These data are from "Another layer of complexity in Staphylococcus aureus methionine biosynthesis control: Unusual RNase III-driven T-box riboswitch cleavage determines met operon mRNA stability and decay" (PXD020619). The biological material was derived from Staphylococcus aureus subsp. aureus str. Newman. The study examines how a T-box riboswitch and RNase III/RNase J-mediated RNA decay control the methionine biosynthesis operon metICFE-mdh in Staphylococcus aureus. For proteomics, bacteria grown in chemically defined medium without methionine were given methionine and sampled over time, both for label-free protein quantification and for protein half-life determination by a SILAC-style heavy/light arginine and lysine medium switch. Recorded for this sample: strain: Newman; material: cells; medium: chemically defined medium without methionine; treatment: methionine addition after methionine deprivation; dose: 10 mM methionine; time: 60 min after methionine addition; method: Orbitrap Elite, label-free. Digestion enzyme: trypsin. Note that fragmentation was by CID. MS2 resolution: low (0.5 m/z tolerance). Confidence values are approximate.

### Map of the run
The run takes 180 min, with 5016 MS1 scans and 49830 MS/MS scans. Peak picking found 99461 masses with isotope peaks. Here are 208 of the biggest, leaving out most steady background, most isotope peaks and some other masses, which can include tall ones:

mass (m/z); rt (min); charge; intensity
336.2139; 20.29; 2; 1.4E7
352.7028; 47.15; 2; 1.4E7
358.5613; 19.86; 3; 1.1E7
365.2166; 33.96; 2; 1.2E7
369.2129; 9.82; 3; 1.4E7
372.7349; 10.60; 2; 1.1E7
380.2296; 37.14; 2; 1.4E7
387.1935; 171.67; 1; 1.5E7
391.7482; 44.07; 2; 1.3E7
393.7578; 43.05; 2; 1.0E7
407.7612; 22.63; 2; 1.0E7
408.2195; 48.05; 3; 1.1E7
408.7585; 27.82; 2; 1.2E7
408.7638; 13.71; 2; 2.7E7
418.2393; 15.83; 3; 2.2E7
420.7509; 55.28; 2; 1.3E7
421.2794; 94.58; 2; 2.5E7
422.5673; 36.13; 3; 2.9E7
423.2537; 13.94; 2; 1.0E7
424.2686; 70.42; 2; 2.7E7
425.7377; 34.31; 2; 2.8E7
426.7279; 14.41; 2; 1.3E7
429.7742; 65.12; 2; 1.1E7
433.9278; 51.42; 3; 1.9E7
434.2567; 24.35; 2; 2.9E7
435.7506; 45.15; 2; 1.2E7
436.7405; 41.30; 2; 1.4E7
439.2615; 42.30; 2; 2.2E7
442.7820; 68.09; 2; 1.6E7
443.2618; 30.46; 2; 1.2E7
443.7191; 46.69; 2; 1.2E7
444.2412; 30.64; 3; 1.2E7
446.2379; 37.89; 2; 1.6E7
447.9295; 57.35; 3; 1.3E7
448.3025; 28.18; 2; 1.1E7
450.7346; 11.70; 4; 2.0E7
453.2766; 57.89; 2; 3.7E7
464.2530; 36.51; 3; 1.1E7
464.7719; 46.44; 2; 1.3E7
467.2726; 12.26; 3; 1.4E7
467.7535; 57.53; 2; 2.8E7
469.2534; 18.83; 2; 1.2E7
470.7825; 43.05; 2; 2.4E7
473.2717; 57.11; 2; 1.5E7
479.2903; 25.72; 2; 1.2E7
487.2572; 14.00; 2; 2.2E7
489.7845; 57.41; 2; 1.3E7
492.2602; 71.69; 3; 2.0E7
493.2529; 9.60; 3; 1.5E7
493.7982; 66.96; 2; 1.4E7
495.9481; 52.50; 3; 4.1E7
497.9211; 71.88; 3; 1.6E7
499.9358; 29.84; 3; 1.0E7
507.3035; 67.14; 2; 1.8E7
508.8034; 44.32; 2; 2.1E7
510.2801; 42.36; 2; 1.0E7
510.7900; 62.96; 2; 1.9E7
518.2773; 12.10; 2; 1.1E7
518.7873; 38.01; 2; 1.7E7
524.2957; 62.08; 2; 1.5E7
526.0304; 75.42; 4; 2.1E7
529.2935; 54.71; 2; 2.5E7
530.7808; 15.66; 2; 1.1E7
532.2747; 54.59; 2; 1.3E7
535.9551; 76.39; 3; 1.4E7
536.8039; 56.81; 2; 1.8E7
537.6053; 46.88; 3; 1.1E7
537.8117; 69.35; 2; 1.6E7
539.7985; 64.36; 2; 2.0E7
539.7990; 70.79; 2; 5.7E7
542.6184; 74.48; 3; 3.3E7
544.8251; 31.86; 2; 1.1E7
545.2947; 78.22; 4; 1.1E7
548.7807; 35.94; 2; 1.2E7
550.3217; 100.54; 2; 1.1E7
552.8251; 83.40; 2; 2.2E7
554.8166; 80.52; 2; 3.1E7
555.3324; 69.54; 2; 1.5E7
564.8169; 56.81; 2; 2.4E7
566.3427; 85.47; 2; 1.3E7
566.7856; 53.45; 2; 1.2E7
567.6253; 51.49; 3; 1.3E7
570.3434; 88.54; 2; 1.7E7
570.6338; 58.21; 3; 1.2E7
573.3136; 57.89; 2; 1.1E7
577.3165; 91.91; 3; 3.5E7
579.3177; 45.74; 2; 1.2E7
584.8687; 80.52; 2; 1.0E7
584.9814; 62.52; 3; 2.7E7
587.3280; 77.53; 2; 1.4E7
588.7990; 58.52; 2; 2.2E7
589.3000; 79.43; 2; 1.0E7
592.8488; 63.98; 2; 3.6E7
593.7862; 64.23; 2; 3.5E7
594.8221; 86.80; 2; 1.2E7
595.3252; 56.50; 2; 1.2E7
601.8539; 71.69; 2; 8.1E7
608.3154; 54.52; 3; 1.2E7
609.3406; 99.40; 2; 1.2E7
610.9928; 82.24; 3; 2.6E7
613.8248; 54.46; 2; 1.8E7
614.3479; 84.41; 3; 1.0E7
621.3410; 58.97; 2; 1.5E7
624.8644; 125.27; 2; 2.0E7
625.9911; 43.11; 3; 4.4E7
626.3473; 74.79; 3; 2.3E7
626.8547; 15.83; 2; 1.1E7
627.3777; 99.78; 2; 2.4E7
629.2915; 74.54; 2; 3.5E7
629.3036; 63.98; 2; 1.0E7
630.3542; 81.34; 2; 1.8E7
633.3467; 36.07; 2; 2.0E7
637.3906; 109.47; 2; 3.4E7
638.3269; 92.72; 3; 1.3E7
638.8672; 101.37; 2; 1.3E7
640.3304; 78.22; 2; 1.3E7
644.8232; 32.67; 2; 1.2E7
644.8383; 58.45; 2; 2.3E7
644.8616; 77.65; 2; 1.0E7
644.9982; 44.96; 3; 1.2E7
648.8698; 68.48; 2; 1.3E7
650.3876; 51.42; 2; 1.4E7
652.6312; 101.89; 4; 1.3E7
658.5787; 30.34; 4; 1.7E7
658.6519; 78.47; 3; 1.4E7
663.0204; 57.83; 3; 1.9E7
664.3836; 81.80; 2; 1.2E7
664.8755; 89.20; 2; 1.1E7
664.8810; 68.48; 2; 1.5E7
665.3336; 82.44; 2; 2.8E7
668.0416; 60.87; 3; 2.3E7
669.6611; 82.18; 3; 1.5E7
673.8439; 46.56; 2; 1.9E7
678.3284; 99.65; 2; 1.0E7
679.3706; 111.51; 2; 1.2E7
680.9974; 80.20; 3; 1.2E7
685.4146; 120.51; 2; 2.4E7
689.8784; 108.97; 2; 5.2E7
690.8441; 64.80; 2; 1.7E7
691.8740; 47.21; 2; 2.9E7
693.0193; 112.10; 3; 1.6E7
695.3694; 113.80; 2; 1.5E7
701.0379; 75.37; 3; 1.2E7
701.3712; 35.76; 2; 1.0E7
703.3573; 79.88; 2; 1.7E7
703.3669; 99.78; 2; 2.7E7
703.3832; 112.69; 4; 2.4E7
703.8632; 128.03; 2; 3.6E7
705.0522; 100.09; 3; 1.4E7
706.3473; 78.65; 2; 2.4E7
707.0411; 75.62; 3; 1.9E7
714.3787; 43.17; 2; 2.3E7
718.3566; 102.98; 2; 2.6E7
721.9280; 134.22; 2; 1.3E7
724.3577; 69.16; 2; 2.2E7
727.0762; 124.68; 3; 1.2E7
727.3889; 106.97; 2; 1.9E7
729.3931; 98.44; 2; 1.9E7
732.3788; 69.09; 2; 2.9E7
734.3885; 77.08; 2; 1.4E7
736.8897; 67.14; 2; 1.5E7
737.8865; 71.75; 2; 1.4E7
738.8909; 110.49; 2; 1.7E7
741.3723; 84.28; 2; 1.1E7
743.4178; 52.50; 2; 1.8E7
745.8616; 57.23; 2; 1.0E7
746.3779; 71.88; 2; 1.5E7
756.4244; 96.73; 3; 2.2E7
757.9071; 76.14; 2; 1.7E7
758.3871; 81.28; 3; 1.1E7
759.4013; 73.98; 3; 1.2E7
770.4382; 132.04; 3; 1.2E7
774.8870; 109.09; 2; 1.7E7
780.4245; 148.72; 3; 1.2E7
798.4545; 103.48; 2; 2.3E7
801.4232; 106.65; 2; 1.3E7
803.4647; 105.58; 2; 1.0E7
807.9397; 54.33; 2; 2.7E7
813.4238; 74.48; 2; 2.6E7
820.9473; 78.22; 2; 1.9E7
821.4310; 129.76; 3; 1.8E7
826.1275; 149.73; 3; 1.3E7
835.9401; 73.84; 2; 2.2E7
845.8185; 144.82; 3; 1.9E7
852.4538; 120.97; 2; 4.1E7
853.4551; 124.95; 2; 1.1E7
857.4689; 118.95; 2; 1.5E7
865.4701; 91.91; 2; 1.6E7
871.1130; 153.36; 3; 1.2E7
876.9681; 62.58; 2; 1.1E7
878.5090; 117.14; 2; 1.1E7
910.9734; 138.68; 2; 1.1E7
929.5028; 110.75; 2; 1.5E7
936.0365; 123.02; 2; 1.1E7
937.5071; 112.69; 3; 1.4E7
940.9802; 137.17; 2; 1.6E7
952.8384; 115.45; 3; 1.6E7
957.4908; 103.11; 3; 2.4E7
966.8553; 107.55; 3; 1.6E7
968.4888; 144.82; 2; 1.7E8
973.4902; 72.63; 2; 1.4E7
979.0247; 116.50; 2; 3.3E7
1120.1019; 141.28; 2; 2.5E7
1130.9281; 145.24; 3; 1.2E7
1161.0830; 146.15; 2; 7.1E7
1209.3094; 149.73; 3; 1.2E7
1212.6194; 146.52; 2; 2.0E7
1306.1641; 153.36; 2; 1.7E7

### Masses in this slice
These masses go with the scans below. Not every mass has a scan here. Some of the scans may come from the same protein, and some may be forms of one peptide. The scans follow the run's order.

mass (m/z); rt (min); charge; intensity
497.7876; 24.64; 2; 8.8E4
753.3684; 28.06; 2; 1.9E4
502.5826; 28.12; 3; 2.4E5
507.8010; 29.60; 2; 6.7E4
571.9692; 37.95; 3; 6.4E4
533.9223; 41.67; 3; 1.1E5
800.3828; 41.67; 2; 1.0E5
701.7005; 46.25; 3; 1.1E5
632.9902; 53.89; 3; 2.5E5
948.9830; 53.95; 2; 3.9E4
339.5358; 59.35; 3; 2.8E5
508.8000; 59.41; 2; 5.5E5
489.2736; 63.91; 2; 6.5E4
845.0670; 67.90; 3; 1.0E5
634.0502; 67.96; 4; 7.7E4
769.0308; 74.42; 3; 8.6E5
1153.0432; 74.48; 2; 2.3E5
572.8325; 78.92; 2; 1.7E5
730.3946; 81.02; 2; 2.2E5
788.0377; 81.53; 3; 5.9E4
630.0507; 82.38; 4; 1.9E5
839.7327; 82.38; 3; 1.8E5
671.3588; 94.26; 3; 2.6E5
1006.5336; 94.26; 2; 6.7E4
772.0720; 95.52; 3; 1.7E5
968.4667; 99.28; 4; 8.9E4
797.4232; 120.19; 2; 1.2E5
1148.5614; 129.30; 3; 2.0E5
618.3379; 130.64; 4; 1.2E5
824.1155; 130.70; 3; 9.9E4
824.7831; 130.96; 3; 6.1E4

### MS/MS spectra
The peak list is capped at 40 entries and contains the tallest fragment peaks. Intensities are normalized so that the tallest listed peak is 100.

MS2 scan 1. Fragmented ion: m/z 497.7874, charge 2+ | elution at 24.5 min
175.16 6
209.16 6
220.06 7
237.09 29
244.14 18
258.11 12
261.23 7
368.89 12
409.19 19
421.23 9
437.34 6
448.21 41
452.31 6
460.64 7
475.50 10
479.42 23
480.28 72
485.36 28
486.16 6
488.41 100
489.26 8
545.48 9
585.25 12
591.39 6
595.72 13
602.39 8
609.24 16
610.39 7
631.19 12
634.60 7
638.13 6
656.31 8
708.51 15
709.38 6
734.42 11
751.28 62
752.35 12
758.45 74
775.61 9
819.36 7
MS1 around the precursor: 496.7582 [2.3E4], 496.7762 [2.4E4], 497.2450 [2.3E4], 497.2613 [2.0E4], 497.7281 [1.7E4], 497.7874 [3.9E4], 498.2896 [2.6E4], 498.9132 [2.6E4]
Ions assigned: y3 261.23 | y6 602.39 | y8 758.45 | y9^2+ 448.21 | b2 237.09 | b7 734.42 | y3-17 244.14 | y6-17 585.25 | a2 209.16 | a6 591.39
Matches:
1. VHGVILDGGK [99%]

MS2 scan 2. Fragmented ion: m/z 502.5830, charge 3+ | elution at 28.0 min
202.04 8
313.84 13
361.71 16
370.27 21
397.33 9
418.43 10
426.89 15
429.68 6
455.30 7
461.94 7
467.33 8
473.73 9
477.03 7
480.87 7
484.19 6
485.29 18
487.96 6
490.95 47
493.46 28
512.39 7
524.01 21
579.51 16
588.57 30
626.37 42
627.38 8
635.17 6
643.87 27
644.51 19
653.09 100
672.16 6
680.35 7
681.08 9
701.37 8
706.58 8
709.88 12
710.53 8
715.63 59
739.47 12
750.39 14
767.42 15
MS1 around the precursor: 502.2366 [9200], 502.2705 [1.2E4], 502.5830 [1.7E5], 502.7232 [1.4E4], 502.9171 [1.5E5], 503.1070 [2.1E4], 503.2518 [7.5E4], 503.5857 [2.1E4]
Ions assigned: y3 397.33 | y4 512.39 | y5 626.37 | y5^2+ 313.84 | y6 739.47 | y6^2+ 370.27 | y7^2+ 426.89 | y8^2+ 455.30 | y9^2+ 524.01 | y10^2+ 588.57 | y11^2+ 653.09 | y12^2+ 709.88 | y12^3+ 473.73 | b2 202.04 | b7 767.42 | b12^2+ 680.35 | y10-18^2+ 579.51 | y11-18^2+ 643.87 | b7-17 750.39 | y5 isotope 627.38
Matches:
1. SNEEHGLINDIHK [99%]

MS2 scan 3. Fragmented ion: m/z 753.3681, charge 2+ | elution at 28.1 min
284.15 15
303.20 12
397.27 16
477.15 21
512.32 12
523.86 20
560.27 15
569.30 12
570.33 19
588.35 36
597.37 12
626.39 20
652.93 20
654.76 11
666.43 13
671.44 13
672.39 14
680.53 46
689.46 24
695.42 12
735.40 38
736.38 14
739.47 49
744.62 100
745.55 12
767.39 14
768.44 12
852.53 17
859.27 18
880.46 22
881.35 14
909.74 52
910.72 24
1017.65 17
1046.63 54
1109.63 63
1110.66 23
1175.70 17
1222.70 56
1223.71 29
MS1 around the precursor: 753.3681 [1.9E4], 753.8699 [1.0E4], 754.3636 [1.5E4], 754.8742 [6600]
The same neutral mass as scan 2, in a different charge state and at about the same time. The peaks in common include that scan's b12^2+, y3, y4, y5, y6, y9^2+, y10^2+ and y11^2+.
Ions assigned: y2 284.15 | y3 397.27 | y4 512.32 | y5 626.39 | y6 739.47 | y7 852.53 | y8 909.74 | y9 1046.63 | y9^2+ 523.86 | y10 1175.70 | y10^2+ 588.35 | y11^2+ 652.93 | b5 597.37 | b7 767.39 | b8 880.46 | b10 1109.63 | b11 1222.70 | b12^2+ 680.53 | a3 303.20 | a5 569.30 | prec-18^2+ 744.62 | b8 isotope 881.35 | y8 isotope 910.72 | b10 isotope 1110.66 | b11 isotope 1223.71
Matches:
1. SNEEHGLINDIHK [99%]

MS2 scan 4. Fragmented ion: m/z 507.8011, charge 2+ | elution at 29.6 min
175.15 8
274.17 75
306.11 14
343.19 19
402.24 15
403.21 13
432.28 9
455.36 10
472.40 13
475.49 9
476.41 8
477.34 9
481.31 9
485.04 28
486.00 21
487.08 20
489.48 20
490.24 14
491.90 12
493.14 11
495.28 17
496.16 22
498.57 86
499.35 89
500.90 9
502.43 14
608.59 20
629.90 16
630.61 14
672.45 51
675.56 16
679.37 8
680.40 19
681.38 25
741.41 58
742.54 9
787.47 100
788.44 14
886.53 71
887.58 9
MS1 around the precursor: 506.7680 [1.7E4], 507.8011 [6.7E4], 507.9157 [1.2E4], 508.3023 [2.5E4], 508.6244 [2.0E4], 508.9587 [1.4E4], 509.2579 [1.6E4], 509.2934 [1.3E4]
Ions assigned: y1 175.15 | y2 274.17 | y3 403.21 | y4 502.43 | y6 672.45 | y7 787.47 | y8 886.53 | b3 343.19 | b7 741.41 | b5-18 495.28 | prec-18^2+ 498.57 | b7 isotope 742.54 | y7 isotope 788.44 | y8 isotope 887.58
Matches:
1. KVDGIVEVR [99%]

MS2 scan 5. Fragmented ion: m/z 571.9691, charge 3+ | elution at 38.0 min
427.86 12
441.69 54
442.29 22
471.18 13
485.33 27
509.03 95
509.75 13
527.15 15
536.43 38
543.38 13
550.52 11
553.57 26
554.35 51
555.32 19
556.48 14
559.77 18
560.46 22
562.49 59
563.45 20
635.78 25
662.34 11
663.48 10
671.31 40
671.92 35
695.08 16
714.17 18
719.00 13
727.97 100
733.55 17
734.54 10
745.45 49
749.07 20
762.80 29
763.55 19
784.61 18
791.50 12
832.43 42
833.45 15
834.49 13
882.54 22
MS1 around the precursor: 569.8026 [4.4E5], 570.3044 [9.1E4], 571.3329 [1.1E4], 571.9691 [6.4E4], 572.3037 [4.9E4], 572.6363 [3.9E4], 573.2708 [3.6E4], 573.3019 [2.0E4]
Ions assigned: y7 745.45 | y8 882.54 | y8^2+ 441.69 | b7 733.55 | b8 832.43 | b9^2+ 485.33 | b12^2+ 635.78 | b13^2+ 671.31 | b14^2+ 727.97 | b11-18^2+ 562.49 | b7 isotope 734.54 | b8 isotope 833.45
Matches:
1. FREAAASVHGDEALIK [90%]

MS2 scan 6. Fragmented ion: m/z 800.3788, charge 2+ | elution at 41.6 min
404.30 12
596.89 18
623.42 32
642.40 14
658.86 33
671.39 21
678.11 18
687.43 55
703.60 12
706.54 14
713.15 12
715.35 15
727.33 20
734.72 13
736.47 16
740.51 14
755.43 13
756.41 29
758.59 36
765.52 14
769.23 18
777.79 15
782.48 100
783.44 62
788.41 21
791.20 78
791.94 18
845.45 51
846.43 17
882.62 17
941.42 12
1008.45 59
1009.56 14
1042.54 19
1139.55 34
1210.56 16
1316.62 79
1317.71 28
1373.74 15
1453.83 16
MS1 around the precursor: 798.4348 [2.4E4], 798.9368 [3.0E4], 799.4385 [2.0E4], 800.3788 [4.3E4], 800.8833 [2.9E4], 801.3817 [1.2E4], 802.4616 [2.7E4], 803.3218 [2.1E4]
Ions assigned: y6 671.39 | y7 758.59 | y8 845.45 | y9 1008.45 | y10 1139.55 | y11 1210.56 | y12 1373.74 | y12^2+ 687.43 | b6 755.43 | b13 1453.83 | y11-18^2+ 596.89 | b13^2+ or a6 727.33 | prec-18^2+ 791.20 | y8 isotope 846.43 | y9 isotope 1009.56
Matches:
1. ILYAMYSSGNTHDK [99%]

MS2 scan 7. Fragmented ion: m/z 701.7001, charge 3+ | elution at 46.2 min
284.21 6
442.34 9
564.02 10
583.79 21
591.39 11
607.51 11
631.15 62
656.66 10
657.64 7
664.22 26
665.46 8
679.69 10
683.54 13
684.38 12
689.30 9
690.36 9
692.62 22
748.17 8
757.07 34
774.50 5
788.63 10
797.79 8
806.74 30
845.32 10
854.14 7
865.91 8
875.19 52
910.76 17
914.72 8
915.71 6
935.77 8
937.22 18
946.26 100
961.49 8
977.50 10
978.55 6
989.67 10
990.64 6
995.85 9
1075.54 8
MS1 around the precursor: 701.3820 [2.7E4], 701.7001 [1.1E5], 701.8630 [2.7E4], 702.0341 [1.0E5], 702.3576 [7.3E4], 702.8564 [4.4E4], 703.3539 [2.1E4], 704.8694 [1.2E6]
Ions assigned: y6 774.50 | y8 989.67 | y9^2+ 564.02 | y13^2+ 757.07 | y14^2+ 806.74 | y15^2+ 875.19 | y15^3+ 583.79 | y16^2+ 910.76 | y16^3+ 607.51 | y17^2+ 946.26 | y17^3+ 631.15 | y18^2+ 995.85 | y18^3+ 664.22 | b3 284.21 | b6 591.39 | b7 690.36 | b10 977.50 | b16^2+ 854.14 | b17^2+ 935.77 | y15-18^2+ 865.91 | b15-18^2+ 788.63 | y11^2+ or b13-18^2+ 656.66 | b10 isotope 978.55 | y8 isotope 990.64
Matches:
1. IVAAHVVTGEHSQYTLYSK [99%]

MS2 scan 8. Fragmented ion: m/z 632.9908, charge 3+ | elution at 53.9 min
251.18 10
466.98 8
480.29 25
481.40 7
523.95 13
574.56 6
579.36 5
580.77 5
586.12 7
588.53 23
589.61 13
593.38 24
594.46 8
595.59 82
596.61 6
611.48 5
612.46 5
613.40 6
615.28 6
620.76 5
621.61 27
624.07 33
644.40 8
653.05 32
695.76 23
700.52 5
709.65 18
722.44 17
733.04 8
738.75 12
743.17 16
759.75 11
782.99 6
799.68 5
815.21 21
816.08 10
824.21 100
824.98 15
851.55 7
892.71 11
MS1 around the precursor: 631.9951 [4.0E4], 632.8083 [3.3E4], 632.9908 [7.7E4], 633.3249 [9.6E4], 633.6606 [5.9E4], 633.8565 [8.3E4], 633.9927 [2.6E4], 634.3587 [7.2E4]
Ions assigned: y4 480.29 | y5 593.38 | y6 722.44 | y7 851.55 | y13^2+ 759.75 | y14^2+ 824.21 | y15^2+ 892.71 | y15^3+ 595.59 | b2 251.18 | b8^2+ 466.98 | b9^2+ 523.95 | b10^2+ 588.53 | b11^2+ 653.05 | b12^2+ 709.65 | b13^2+ 782.99 | y11-18^2+ 624.07 | b5-18 615.28 | b10-18^2+ 579.36 | b12-18^2+ 700.52 | y4 isotope 481.40 | y5 isotope 594.46
Matches:
1. IHERPELGNEEIFASR [99%]

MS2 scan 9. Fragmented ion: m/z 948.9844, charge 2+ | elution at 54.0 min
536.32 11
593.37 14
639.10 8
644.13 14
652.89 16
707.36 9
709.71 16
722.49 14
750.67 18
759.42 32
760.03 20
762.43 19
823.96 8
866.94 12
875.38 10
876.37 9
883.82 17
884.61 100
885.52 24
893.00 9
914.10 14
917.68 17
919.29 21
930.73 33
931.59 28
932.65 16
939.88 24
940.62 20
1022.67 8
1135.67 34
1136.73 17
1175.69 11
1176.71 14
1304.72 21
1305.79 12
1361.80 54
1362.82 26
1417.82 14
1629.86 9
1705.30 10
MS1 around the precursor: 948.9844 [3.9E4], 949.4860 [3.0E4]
The same neutral mass as scan 8, at another charge and at about the same time. Recurring here: scan 8's b11^2+, y5, y6, y13^2+ and y14^2+.
Ions assigned: y5 593.37 | y6 722.49 | y9 1022.67 | y10 1135.67 | y12 1361.80 | y13^2+ 759.42 | y14^2+ 823.96 | b4 536.32 | b6 762.43 | b10 1175.69 | b11 1304.72 | b11^2+ 652.89 | b12 1417.82 | y13-18^2+ 750.67 | y14-17 1629.86 | prec-18^2+ 939.88 | y10 isotope 1136.73 | b11 isotope 1305.79 | y12 isotope 1362.82
Matches:
1. IHERPELGNEEIFASR [99%]

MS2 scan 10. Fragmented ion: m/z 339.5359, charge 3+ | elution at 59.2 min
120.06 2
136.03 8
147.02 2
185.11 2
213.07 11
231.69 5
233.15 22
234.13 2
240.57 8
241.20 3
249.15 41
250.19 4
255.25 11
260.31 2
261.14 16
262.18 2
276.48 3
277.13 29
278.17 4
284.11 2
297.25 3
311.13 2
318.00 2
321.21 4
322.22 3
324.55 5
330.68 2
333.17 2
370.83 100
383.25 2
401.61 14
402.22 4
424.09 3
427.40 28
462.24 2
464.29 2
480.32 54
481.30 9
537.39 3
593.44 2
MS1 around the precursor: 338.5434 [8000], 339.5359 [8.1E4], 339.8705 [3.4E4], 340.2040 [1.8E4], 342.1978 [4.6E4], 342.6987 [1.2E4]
Ions assigned: y1 147.02 | y2 284.11 | y3 383.25 | y4 480.32 | y4^2+ 240.57 | y5 593.44 | y5^2+ 297.25 | y6^2+ 370.83 | y7^2+ 427.40 | b2 277.13 | b3 424.09 | b4 537.39 | a2 249.15 | immonium F 120.06 | y4 isotope 481.30
Matches:
1. YLFIPVHK [99%]

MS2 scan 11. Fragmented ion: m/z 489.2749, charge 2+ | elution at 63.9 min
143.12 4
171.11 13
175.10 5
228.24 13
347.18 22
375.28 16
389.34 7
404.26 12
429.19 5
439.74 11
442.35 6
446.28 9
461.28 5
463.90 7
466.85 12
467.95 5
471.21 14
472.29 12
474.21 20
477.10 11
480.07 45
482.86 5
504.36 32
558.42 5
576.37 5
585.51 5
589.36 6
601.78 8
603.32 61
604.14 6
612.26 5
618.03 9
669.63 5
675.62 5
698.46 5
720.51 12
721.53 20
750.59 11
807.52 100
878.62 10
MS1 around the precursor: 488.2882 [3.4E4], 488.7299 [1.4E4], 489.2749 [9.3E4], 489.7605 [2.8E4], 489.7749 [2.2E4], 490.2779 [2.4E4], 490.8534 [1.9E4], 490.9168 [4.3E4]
Ions assigned: y1 175.10 | y3 389.34 | y4 504.36 | y5 603.32 | y6 750.59 | y7 807.52 | y7^2+ 404.26 | y8 878.62 | y8^2+ 439.74 | b2 171.11 | b3 228.24 | b4 375.28 | b5 474.21 | b6 589.36 | y5-18 585.51 | a2 143.12 | prec-18^2+ 480.07 | y5 isotope 604.14
Matches:
1. VAGFVDTLR [99%]

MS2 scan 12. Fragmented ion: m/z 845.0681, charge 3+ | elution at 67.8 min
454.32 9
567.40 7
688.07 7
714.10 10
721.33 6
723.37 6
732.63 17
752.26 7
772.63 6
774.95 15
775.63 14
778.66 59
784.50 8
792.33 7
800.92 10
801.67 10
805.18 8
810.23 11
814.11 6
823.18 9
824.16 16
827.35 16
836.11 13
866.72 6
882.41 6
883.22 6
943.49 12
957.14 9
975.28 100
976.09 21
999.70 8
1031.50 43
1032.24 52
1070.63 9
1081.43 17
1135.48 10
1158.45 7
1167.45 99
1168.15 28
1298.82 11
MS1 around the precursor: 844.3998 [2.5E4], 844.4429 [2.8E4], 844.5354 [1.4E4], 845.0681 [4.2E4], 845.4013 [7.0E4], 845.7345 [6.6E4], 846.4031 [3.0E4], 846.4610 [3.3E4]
Ions assigned: y6 784.50 | y13^2+ 732.63 | y14^2+ 800.92 | y15^2+ 882.41 | y17^2+ 975.28 | y18^2+ 1031.50 | y18^3+ 688.07 | y19^2+ 1081.43 | y19^3+ 721.33 | y21^3+ 778.66 | b10 1070.63 | b18^2+ 957.14 | y13-18^2+ 723.37 | b5-18 454.32 | b6-18 567.40 | b8-18 752.26 | b11 or y21^2+ 1167.45
Matches:
1. TVGDVIGQYHPHGDSSVYEAM[Oxidation]VR [90%]

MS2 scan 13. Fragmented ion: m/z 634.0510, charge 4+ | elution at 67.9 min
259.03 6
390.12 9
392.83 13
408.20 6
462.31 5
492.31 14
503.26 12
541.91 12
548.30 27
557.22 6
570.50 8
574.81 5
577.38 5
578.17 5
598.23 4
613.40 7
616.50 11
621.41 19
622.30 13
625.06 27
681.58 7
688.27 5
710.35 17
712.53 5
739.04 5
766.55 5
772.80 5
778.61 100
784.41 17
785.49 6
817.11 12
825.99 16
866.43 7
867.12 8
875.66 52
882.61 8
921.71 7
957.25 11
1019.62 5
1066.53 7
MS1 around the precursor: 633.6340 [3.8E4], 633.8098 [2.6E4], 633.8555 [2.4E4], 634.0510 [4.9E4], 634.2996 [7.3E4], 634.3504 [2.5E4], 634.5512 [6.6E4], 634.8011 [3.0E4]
Same neutral mass as scan 12, at another charge and at about the same time. The peaks in common include that scan's b18^2+, y6, y15^2+, y18^3+ and y21^3+.
Ions assigned: y4 492.31 | y5 621.41 | y6 784.41 | y6^2+ 392.83 | y15^2+ 882.61 | y18^3+ 688.27 | y21^3+ 778.61 | b14^2+ 739.04 | b16^2+ 825.99 | b17^2+ 875.66 | b18^2+ 957.25 | b16-18^2+ 817.11 | y6 isotope 785.49
Matches:
1. TVGDVIGQYHPHGDSSVYEAM[Oxidation]VR [90%]

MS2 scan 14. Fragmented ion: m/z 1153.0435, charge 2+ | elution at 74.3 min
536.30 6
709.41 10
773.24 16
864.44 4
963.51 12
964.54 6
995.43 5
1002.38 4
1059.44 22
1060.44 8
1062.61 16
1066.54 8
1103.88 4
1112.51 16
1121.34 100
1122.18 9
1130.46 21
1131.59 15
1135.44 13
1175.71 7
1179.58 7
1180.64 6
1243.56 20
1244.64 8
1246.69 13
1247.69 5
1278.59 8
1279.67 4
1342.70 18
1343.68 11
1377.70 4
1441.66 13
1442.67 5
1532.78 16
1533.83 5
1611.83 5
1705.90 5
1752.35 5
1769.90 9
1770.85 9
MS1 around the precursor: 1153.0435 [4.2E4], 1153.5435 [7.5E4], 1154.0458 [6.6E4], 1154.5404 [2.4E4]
Ions assigned: y7 773.24 | y9 1002.38 | y10 1059.44 | y11 1130.46 | y12 1243.56 | y13 1342.70 | y14 1441.66 | y16 1611.83 | y18 1769.90 | b4 536.30 | b8 864.44 | b9 963.51 | b10 1062.61 | b11 1175.71 | b12 1246.69 | b14^2+ 709.41 | b15 1532.78 | y11-18 1112.51 | b9 isotope 964.54 | y10 isotope 1060.44 | y11 isotope 1131.59 | y12 isotope 1244.64 | b12 isotope 1247.69 | y13 isotope 1343.68 | y14 isotope 1442.67 | b15 isotope 1533.83 | y18 isotope 1770.85
Matches:
1. YKEDGTGLVVLAGNDYGM[Oxidation]GSSR [99%]

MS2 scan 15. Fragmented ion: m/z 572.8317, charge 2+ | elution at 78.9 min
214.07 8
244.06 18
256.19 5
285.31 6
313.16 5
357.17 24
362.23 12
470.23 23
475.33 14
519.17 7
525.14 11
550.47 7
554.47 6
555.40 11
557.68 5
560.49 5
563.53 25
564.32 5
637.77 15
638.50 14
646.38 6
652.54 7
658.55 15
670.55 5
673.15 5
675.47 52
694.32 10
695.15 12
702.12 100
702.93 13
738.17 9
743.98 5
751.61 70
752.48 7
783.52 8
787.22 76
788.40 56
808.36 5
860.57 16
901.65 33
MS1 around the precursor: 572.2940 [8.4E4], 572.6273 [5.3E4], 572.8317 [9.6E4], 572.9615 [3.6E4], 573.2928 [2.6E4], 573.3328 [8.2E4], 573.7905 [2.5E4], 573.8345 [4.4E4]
Ions assigned: y3 362.23 | y4 475.33 | y6 675.47 | y8 901.65 | b2 244.06 | b3 357.17 | b4 470.23 | b6 670.55 | b7 783.52 | b6-18 652.54
Matches:
1. DQLITVITNK [99%]

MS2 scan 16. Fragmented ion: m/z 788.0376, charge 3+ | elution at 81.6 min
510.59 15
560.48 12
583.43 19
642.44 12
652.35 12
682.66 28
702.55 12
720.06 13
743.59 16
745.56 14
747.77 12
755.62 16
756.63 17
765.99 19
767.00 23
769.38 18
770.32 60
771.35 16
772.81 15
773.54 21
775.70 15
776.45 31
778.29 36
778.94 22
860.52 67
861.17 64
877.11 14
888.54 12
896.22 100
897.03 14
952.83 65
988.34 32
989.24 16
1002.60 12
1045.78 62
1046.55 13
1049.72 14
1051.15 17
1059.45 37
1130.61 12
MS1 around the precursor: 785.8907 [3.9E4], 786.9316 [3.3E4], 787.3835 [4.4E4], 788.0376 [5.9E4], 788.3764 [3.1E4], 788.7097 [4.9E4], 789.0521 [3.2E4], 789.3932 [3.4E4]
Ions assigned: y7 773.54 | y8 888.54 | y10 1059.45 | y11 1130.61 | y15^2+ 778.29 | b10^2+ 560.48 | b12^2+ 652.35 | b16^2+ 877.11 | b20^2+ 1051.15 | y9 or b9-18 1002.60
Matches:
1. [Carbamidomethyl]-YKEDGTGLVVLAGNDYGM[Oxidation]GSSR [30%]

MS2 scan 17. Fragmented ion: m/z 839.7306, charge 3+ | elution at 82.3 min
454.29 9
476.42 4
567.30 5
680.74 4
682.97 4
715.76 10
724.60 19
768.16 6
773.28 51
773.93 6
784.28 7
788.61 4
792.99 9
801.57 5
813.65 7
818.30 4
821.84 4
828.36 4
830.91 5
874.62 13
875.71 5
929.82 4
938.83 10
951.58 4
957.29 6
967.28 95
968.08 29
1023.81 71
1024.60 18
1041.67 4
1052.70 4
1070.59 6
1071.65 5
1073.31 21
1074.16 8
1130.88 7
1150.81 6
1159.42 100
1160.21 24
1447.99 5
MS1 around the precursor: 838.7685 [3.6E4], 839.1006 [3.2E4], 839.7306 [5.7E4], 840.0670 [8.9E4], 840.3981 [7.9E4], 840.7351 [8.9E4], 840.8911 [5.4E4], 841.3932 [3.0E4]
Relative to scan 13, the neutral mass is about 16.00 Da lighter. Recurring here: that scan's b18^2+. Moved by the same mass, divided by the ion's charge: scan 13's y4 to 476.42, y15^2+ to 874.62, y18^3+ to 682.97, y21^3+ to 773.28.
Ions assigned: y4 476.42 | y9 1041.67 | y13^2+ 724.60 | y14^2+ 792.99 | y15^2+ 874.62 | y16^2+ 938.83 | y17^2+ 967.28 | y18^2+ 1023.81 | y18^3+ 682.97 | y19^2+ 1073.31 | y20^2+ 1130.88 | y21^2+ 1159.42 | y21^3+ 773.28 | b10 1070.59 | b18^2+ 957.29 | b5-18 454.29 | b6-18 567.30 | b10 isotope 1071.65
Matches:
1. TVGDVIGQYHPHGDSSVYEAMVR [99%]

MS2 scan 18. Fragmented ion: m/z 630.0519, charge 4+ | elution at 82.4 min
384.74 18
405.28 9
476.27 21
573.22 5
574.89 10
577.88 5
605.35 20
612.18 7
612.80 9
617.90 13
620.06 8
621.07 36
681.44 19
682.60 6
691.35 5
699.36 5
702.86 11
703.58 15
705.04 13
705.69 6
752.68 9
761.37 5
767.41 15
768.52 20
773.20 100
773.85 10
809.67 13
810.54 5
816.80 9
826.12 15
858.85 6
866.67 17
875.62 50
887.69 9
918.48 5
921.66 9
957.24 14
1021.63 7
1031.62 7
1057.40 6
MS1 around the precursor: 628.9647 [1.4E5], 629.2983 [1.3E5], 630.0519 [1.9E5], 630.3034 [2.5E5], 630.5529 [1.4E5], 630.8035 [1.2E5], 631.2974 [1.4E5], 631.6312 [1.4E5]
The same neutral mass as scan 17, at another charge and at about the same time. The peaks in common include that scan's b18^2+, y4 and y21^3+.
Ions assigned: y3 405.28 | y4 476.27 | y5 605.35 | y6 768.52 | y6^2+ 384.74 | y21^3+ 773.20 | b16^2+ 826.12 | b17^2+ 875.62 | b18^2+ 957.24 | b19^2+ 1021.63 | b20^2+ 1057.40 | b17-18^2+ 866.67 | b13^2+ or b19^3+ 681.44
Matches:
1. TVGDVIGQYHPHGDSSVYEAMVR [90%]

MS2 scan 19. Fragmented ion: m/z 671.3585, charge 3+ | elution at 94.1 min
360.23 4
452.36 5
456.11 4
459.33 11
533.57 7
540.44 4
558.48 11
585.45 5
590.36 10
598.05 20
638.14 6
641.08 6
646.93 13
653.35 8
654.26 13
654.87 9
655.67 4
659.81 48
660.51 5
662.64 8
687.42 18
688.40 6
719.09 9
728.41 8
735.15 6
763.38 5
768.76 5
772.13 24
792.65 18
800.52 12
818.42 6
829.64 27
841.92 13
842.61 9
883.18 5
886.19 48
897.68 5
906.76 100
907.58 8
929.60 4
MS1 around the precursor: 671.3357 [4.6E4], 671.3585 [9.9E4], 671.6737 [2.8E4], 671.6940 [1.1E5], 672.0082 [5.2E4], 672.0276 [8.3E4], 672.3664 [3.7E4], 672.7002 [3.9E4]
Ions assigned: y3 360.23 | y4 459.33 | y5 558.48 | y6 687.42 | y7 800.52 | y9^2+ 533.57 | y10^2+ 590.36 | y11^2+ 646.93 | y13^2+ 772.13 | y14^2+ 829.64 | y15^2+ 886.19 | b4-18 452.36 | b8-18 929.60 | b10-18^2+ 598.05 | b12-18^2+ 719.09 | y6 isotope 688.40
Matches:
1. QIIDSYLNHQIEVVANR [99%]

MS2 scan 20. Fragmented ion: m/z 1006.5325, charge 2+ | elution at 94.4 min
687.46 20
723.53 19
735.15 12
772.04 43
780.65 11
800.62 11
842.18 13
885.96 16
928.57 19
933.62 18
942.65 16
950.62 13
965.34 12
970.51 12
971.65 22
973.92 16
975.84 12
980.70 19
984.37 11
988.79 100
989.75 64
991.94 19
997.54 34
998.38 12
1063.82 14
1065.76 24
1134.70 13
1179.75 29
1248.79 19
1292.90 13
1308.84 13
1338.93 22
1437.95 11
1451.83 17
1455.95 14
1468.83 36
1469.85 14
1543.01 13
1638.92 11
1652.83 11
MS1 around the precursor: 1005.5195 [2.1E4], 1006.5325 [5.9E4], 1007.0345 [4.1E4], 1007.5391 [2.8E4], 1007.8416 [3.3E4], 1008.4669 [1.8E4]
The same neutral mass as scan 19, in a different charge state and at about the same time. Shared peaks include that scan's y6, y7 and y13^2+.
Ions assigned: y6 687.46 | y7 800.62 | y8 928.57 | y9 1065.76 | y10 1179.75 | y11 1292.90 | y12 1455.95 | y13 1543.01 | y13^2+ 772.04 | y16^2+ 942.65 | b11-17 1308.84 | y12-18 or b12-17 1437.95 | prec-18^2+ 997.54
Matches:
1. QIIDSYLNHQIEVVANR [99%]

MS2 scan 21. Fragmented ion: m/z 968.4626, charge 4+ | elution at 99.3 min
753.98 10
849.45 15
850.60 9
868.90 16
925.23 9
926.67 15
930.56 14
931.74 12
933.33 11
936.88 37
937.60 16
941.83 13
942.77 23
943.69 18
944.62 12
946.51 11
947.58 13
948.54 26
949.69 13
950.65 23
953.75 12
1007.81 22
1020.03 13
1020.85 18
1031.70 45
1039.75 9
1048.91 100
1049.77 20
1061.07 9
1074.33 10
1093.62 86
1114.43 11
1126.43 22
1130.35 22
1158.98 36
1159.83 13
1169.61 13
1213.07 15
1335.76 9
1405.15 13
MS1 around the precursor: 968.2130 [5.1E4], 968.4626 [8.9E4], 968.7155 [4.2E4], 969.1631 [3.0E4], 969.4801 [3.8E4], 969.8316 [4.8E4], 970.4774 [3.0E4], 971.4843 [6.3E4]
Ions assigned: y8 942.77 | y17^2+ 926.67 | y19^2+ 1020.85 | y20^2+ 1048.91 | y26^2+ 1405.15 | y29^3+ 1031.70 | y31^3+ 1093.62 | b8 849.45 | b9 948.54 | b9-18 930.56 | b18-18^2+ 950.65 | y22^2+ or b33^3+ 1158.98 | b8 isotope 850.60 | b9 isotope 949.69
Matches:
1. YAEEVGEAVIDDDFGYGSTDTGN[Deamidated]VSHVVPTIHPHIK as its M+1 isotope [85%]
2. YAEEVGEAVIDDDFGYGSTDTGNVSHVVPTIHPHIK as its M+2 isotope [5%]

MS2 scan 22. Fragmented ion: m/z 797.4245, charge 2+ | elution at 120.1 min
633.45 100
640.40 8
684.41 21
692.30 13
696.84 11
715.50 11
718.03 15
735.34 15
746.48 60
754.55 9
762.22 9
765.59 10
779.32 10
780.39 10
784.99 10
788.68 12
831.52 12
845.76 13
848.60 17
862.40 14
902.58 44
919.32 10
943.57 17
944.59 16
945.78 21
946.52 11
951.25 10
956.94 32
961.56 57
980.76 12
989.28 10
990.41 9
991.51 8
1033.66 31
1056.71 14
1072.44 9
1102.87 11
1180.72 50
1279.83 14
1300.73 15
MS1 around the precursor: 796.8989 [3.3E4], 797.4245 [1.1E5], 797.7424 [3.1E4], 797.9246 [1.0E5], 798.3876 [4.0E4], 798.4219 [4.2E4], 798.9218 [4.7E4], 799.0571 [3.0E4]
Ions assigned: y5 633.45 | y6 746.48 | y8 902.58 | y9 1033.66 | y10 1180.72 | y11 1279.83 | y11^2+ 640.40 | b6 692.30 | b8 848.60 | b9 961.56 | b12 1300.73 | b8-17 831.52 | b9-18 943.57 | prec-18^2+ 788.68
Matches:
1. SNLVM[Oxidation]MGVLPLEFK [95%]

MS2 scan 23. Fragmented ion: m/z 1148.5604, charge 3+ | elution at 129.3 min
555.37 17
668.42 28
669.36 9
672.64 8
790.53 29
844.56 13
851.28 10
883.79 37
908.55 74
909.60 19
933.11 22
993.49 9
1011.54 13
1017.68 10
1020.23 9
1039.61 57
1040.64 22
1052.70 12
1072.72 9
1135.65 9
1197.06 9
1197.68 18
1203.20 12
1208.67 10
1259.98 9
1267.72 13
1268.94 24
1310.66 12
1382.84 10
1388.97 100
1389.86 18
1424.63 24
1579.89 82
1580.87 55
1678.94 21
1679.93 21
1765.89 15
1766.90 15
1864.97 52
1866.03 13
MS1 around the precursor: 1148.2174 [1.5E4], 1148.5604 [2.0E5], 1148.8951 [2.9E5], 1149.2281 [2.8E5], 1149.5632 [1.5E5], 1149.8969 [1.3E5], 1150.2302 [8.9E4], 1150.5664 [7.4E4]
Ions assigned: y8 908.55 | y9 1039.61 | y11 1267.72 | y14 1579.89 | y14^2+ 790.53 | y15 1765.89 | y15^2+ 883.79 | y25^2+ 1388.97 | y26^2+ 1424.63 | b6 668.42 | b10 1052.70 | b11^2+ 555.37 | b16 1678.94 | b17 1864.97 | b17^2+ 933.11 | b22^2+ 1203.20 | b23^2+ 1268.94 | b23-18^2+ 1259.98 | b6 isotope 669.36 | y8 isotope 909.60 | y9 isotope 1040.64 | y14 isotope 1580.87 | b16 isotope 1679.93 | y15 isotope 1766.90 | b17 isotope 1866.03
Matches:
1. IKNQLAPGTEGGFTTYWPTNEVMPIFDAAM[Oxidation]K [90%]

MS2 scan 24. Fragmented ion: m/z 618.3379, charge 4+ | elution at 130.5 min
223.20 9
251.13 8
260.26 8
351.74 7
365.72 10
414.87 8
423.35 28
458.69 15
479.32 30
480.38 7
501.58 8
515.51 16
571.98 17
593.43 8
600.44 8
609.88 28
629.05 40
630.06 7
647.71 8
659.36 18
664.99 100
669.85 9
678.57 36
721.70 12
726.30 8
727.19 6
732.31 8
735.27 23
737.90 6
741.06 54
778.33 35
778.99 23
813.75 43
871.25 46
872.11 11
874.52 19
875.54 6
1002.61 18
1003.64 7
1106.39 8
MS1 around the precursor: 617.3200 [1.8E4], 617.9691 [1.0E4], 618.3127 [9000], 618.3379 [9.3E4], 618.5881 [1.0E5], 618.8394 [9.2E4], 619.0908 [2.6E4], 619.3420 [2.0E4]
Ions assigned: y2 260.26 | y7 874.52 | y8 1002.61 | y12^2+ 721.70 | y13^2+ 778.33 | y14^2+ 813.75 | y15^2+ 871.25 | y19^3+ 741.06 | b2 251.13 | b4 479.32 | b5 593.43 | b6^2+ 365.72 | b7^2+ 423.35 | b8^2+ 458.69 | b9^2+ 515.51 | b10^2+ 571.98 | b11^2+ 629.05 | b12^2+ 678.57 | b13^2+ 735.27 | b19^2+ 1106.39 | b19^3+ 737.90 | a2 223.20 | y11^2+ or y17^3+ 664.99 | b12-17^2+ or b12-18^2+ 669.85 | b4 isotope 480.38 | y7 isotope 875.54 | y8 isotope 1003.64
Matches:
1. HILDNHDALLNVIKEELNEIK [99%]

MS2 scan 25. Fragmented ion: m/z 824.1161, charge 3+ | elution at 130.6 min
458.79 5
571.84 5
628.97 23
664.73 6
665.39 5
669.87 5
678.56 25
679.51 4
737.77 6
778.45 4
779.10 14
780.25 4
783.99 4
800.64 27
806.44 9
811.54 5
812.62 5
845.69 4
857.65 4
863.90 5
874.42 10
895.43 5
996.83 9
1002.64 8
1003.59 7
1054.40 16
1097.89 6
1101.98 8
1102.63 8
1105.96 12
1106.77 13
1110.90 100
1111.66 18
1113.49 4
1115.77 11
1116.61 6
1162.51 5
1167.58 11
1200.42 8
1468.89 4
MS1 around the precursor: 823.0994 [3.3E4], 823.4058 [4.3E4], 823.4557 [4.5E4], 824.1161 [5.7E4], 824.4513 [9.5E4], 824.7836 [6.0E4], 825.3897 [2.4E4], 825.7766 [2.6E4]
The same neutral mass as scan 24, at another charge and at about the same time. The peaks in common include scan 24's b8^2+, b10^2+, b11^2+, b12^2+, b19^2+, y7 and y8.
Ions assigned: y7 874.42 | y8 1002.64 | y9 1115.77 | y17^2+ 996.83 | y18^2+ 1054.40 | y19^2+ 1110.90 | y20^2+ 1167.58 | b7 845.69 | b8^2+ 458.79 | b10^2+ 571.84 | b11^2+ 628.97 | b12^2+ 678.56 | b13 1468.89 | b19^2+ 1105.96 | y7-17 857.65 | y9 isotope 1116.61
Matches:
1. HILDNHDALLNVIKEELNEIK [99%]

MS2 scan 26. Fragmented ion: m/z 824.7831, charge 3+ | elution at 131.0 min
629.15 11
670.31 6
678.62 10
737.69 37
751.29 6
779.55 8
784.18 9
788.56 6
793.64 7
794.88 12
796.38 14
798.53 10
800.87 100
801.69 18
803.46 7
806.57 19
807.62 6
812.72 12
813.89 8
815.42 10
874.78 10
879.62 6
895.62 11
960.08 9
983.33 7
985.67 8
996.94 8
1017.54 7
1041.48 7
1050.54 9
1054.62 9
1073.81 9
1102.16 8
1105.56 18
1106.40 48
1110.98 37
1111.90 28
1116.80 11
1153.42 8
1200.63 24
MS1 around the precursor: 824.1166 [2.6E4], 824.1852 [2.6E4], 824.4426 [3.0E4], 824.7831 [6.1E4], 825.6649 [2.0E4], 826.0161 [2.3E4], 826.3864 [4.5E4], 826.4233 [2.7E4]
Ions assigned: no ion series assigned
Matches: unidentified

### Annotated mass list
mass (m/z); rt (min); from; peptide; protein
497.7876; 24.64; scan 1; VHGVILDGGK; Peptidase M20 domain-containing protein 2 (A0A0H3KI11)
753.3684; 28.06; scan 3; SNEEHGLINDIHK; parC
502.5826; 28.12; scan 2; SNEEHGLINDIHK; parC
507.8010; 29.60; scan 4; KVDGIVEVR; parC
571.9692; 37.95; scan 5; FREAAASVHGDEALIK; Peptidase M20 domain-containing protein 2 (A0A0H3KI11)
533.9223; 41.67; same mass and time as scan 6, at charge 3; ILYAMYSSGNTHDK; parC
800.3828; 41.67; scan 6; ILYAMYSSGNTHDK; parC
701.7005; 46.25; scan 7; IVAAHVVTGEHSQYTLYSK; parC
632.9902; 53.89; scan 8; IHERPELGNEEIFASR; Peptidase M20 domain-containing protein 2 (A0A0H3KI11)
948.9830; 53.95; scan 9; IHERPELGNEEIFASR; Peptidase M20 domain-containing protein 2 (A0A0H3KI11)
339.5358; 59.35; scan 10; YLFIPVHK; parC
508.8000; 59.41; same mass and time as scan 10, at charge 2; YLFIPVHK; parC
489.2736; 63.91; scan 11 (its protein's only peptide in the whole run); VAGFVDTLR; rbsR (rests on one peptide)
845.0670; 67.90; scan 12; TVGDVIGQYHPHGDSSVYEAM[Oxidation]VR; parC
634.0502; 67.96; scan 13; TVGDVIGQYHPHGDSSVYEAM[Oxidation]VR; parC
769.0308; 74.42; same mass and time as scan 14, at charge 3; YKEDGTGLVVLAGNDYGM[Oxidation]GSSR; acnA
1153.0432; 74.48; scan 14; YKEDGTGLVVLAGNDYGM[Oxidation]GSSR; acnA
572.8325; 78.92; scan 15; DQLITVITNK; parC
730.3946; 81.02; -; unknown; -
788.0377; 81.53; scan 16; [Carbamidomethyl]-YKEDGTGLVVLAGNDYGM[Oxidation]GSSR (only a guess); acnA, if the peptide is right
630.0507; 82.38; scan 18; TVGDVIGQYHPHGDSSVYEAMVR; parC
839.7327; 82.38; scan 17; TVGDVIGQYHPHGDSSVYEAMVR; parC
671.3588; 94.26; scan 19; QIIDSYLNHQIEVVANR; parC
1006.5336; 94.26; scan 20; QIIDSYLNHQIEVVANR; parC
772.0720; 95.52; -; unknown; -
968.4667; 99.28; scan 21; YAEEVGEAVIDDDFGYGSTDTGN[Deamidated]VSHVVPTIHPHIK as its M+1 isotope; Peptidase M20 domain-containing protein 2 (A0A0H3KI11)
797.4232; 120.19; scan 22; SNLVM[Oxidation]MGVLPLEFK; acnA
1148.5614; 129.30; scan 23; IKNQLAPGTEGGFTTYWPTNEVMPIFDAAM[Oxidation]K; acnA
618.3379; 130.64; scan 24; HILDNHDALLNVIKEELNEIK; parC
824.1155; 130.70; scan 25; HILDNHDALLNVIKEELNEIK; parC
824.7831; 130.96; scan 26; unknown; -

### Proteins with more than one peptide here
- Scans 1, 5, 8, 9 and 21: 4 peptides of Peptidase M20 domain-containing protein 2 (NWMN_2037, A0A0H3KI11). These scans cover residues 25-40, 218-227, 297-332 and 345-360 of its 394 residues.
- Scans 2, 3, 4, 6, 7, 10, 12, 13, 15, 17, 18, 19, 20, 24 and 25: 9 peptides of DNA topoisomerase 4 subunit A (parC, Q93KF4). These scans cover residues 45-58, 66-88, 281-289, 345-361, 452-472, 558-565, 651-660 and 744-775 of its 800 residues.
- Scans 14, 22 and 23: 3 peptides of Aconitate hydratase A (acnA, P63433). These scans cover residues 735-787 and 813-826 of its 901 residues. Scan 16 may belong here too.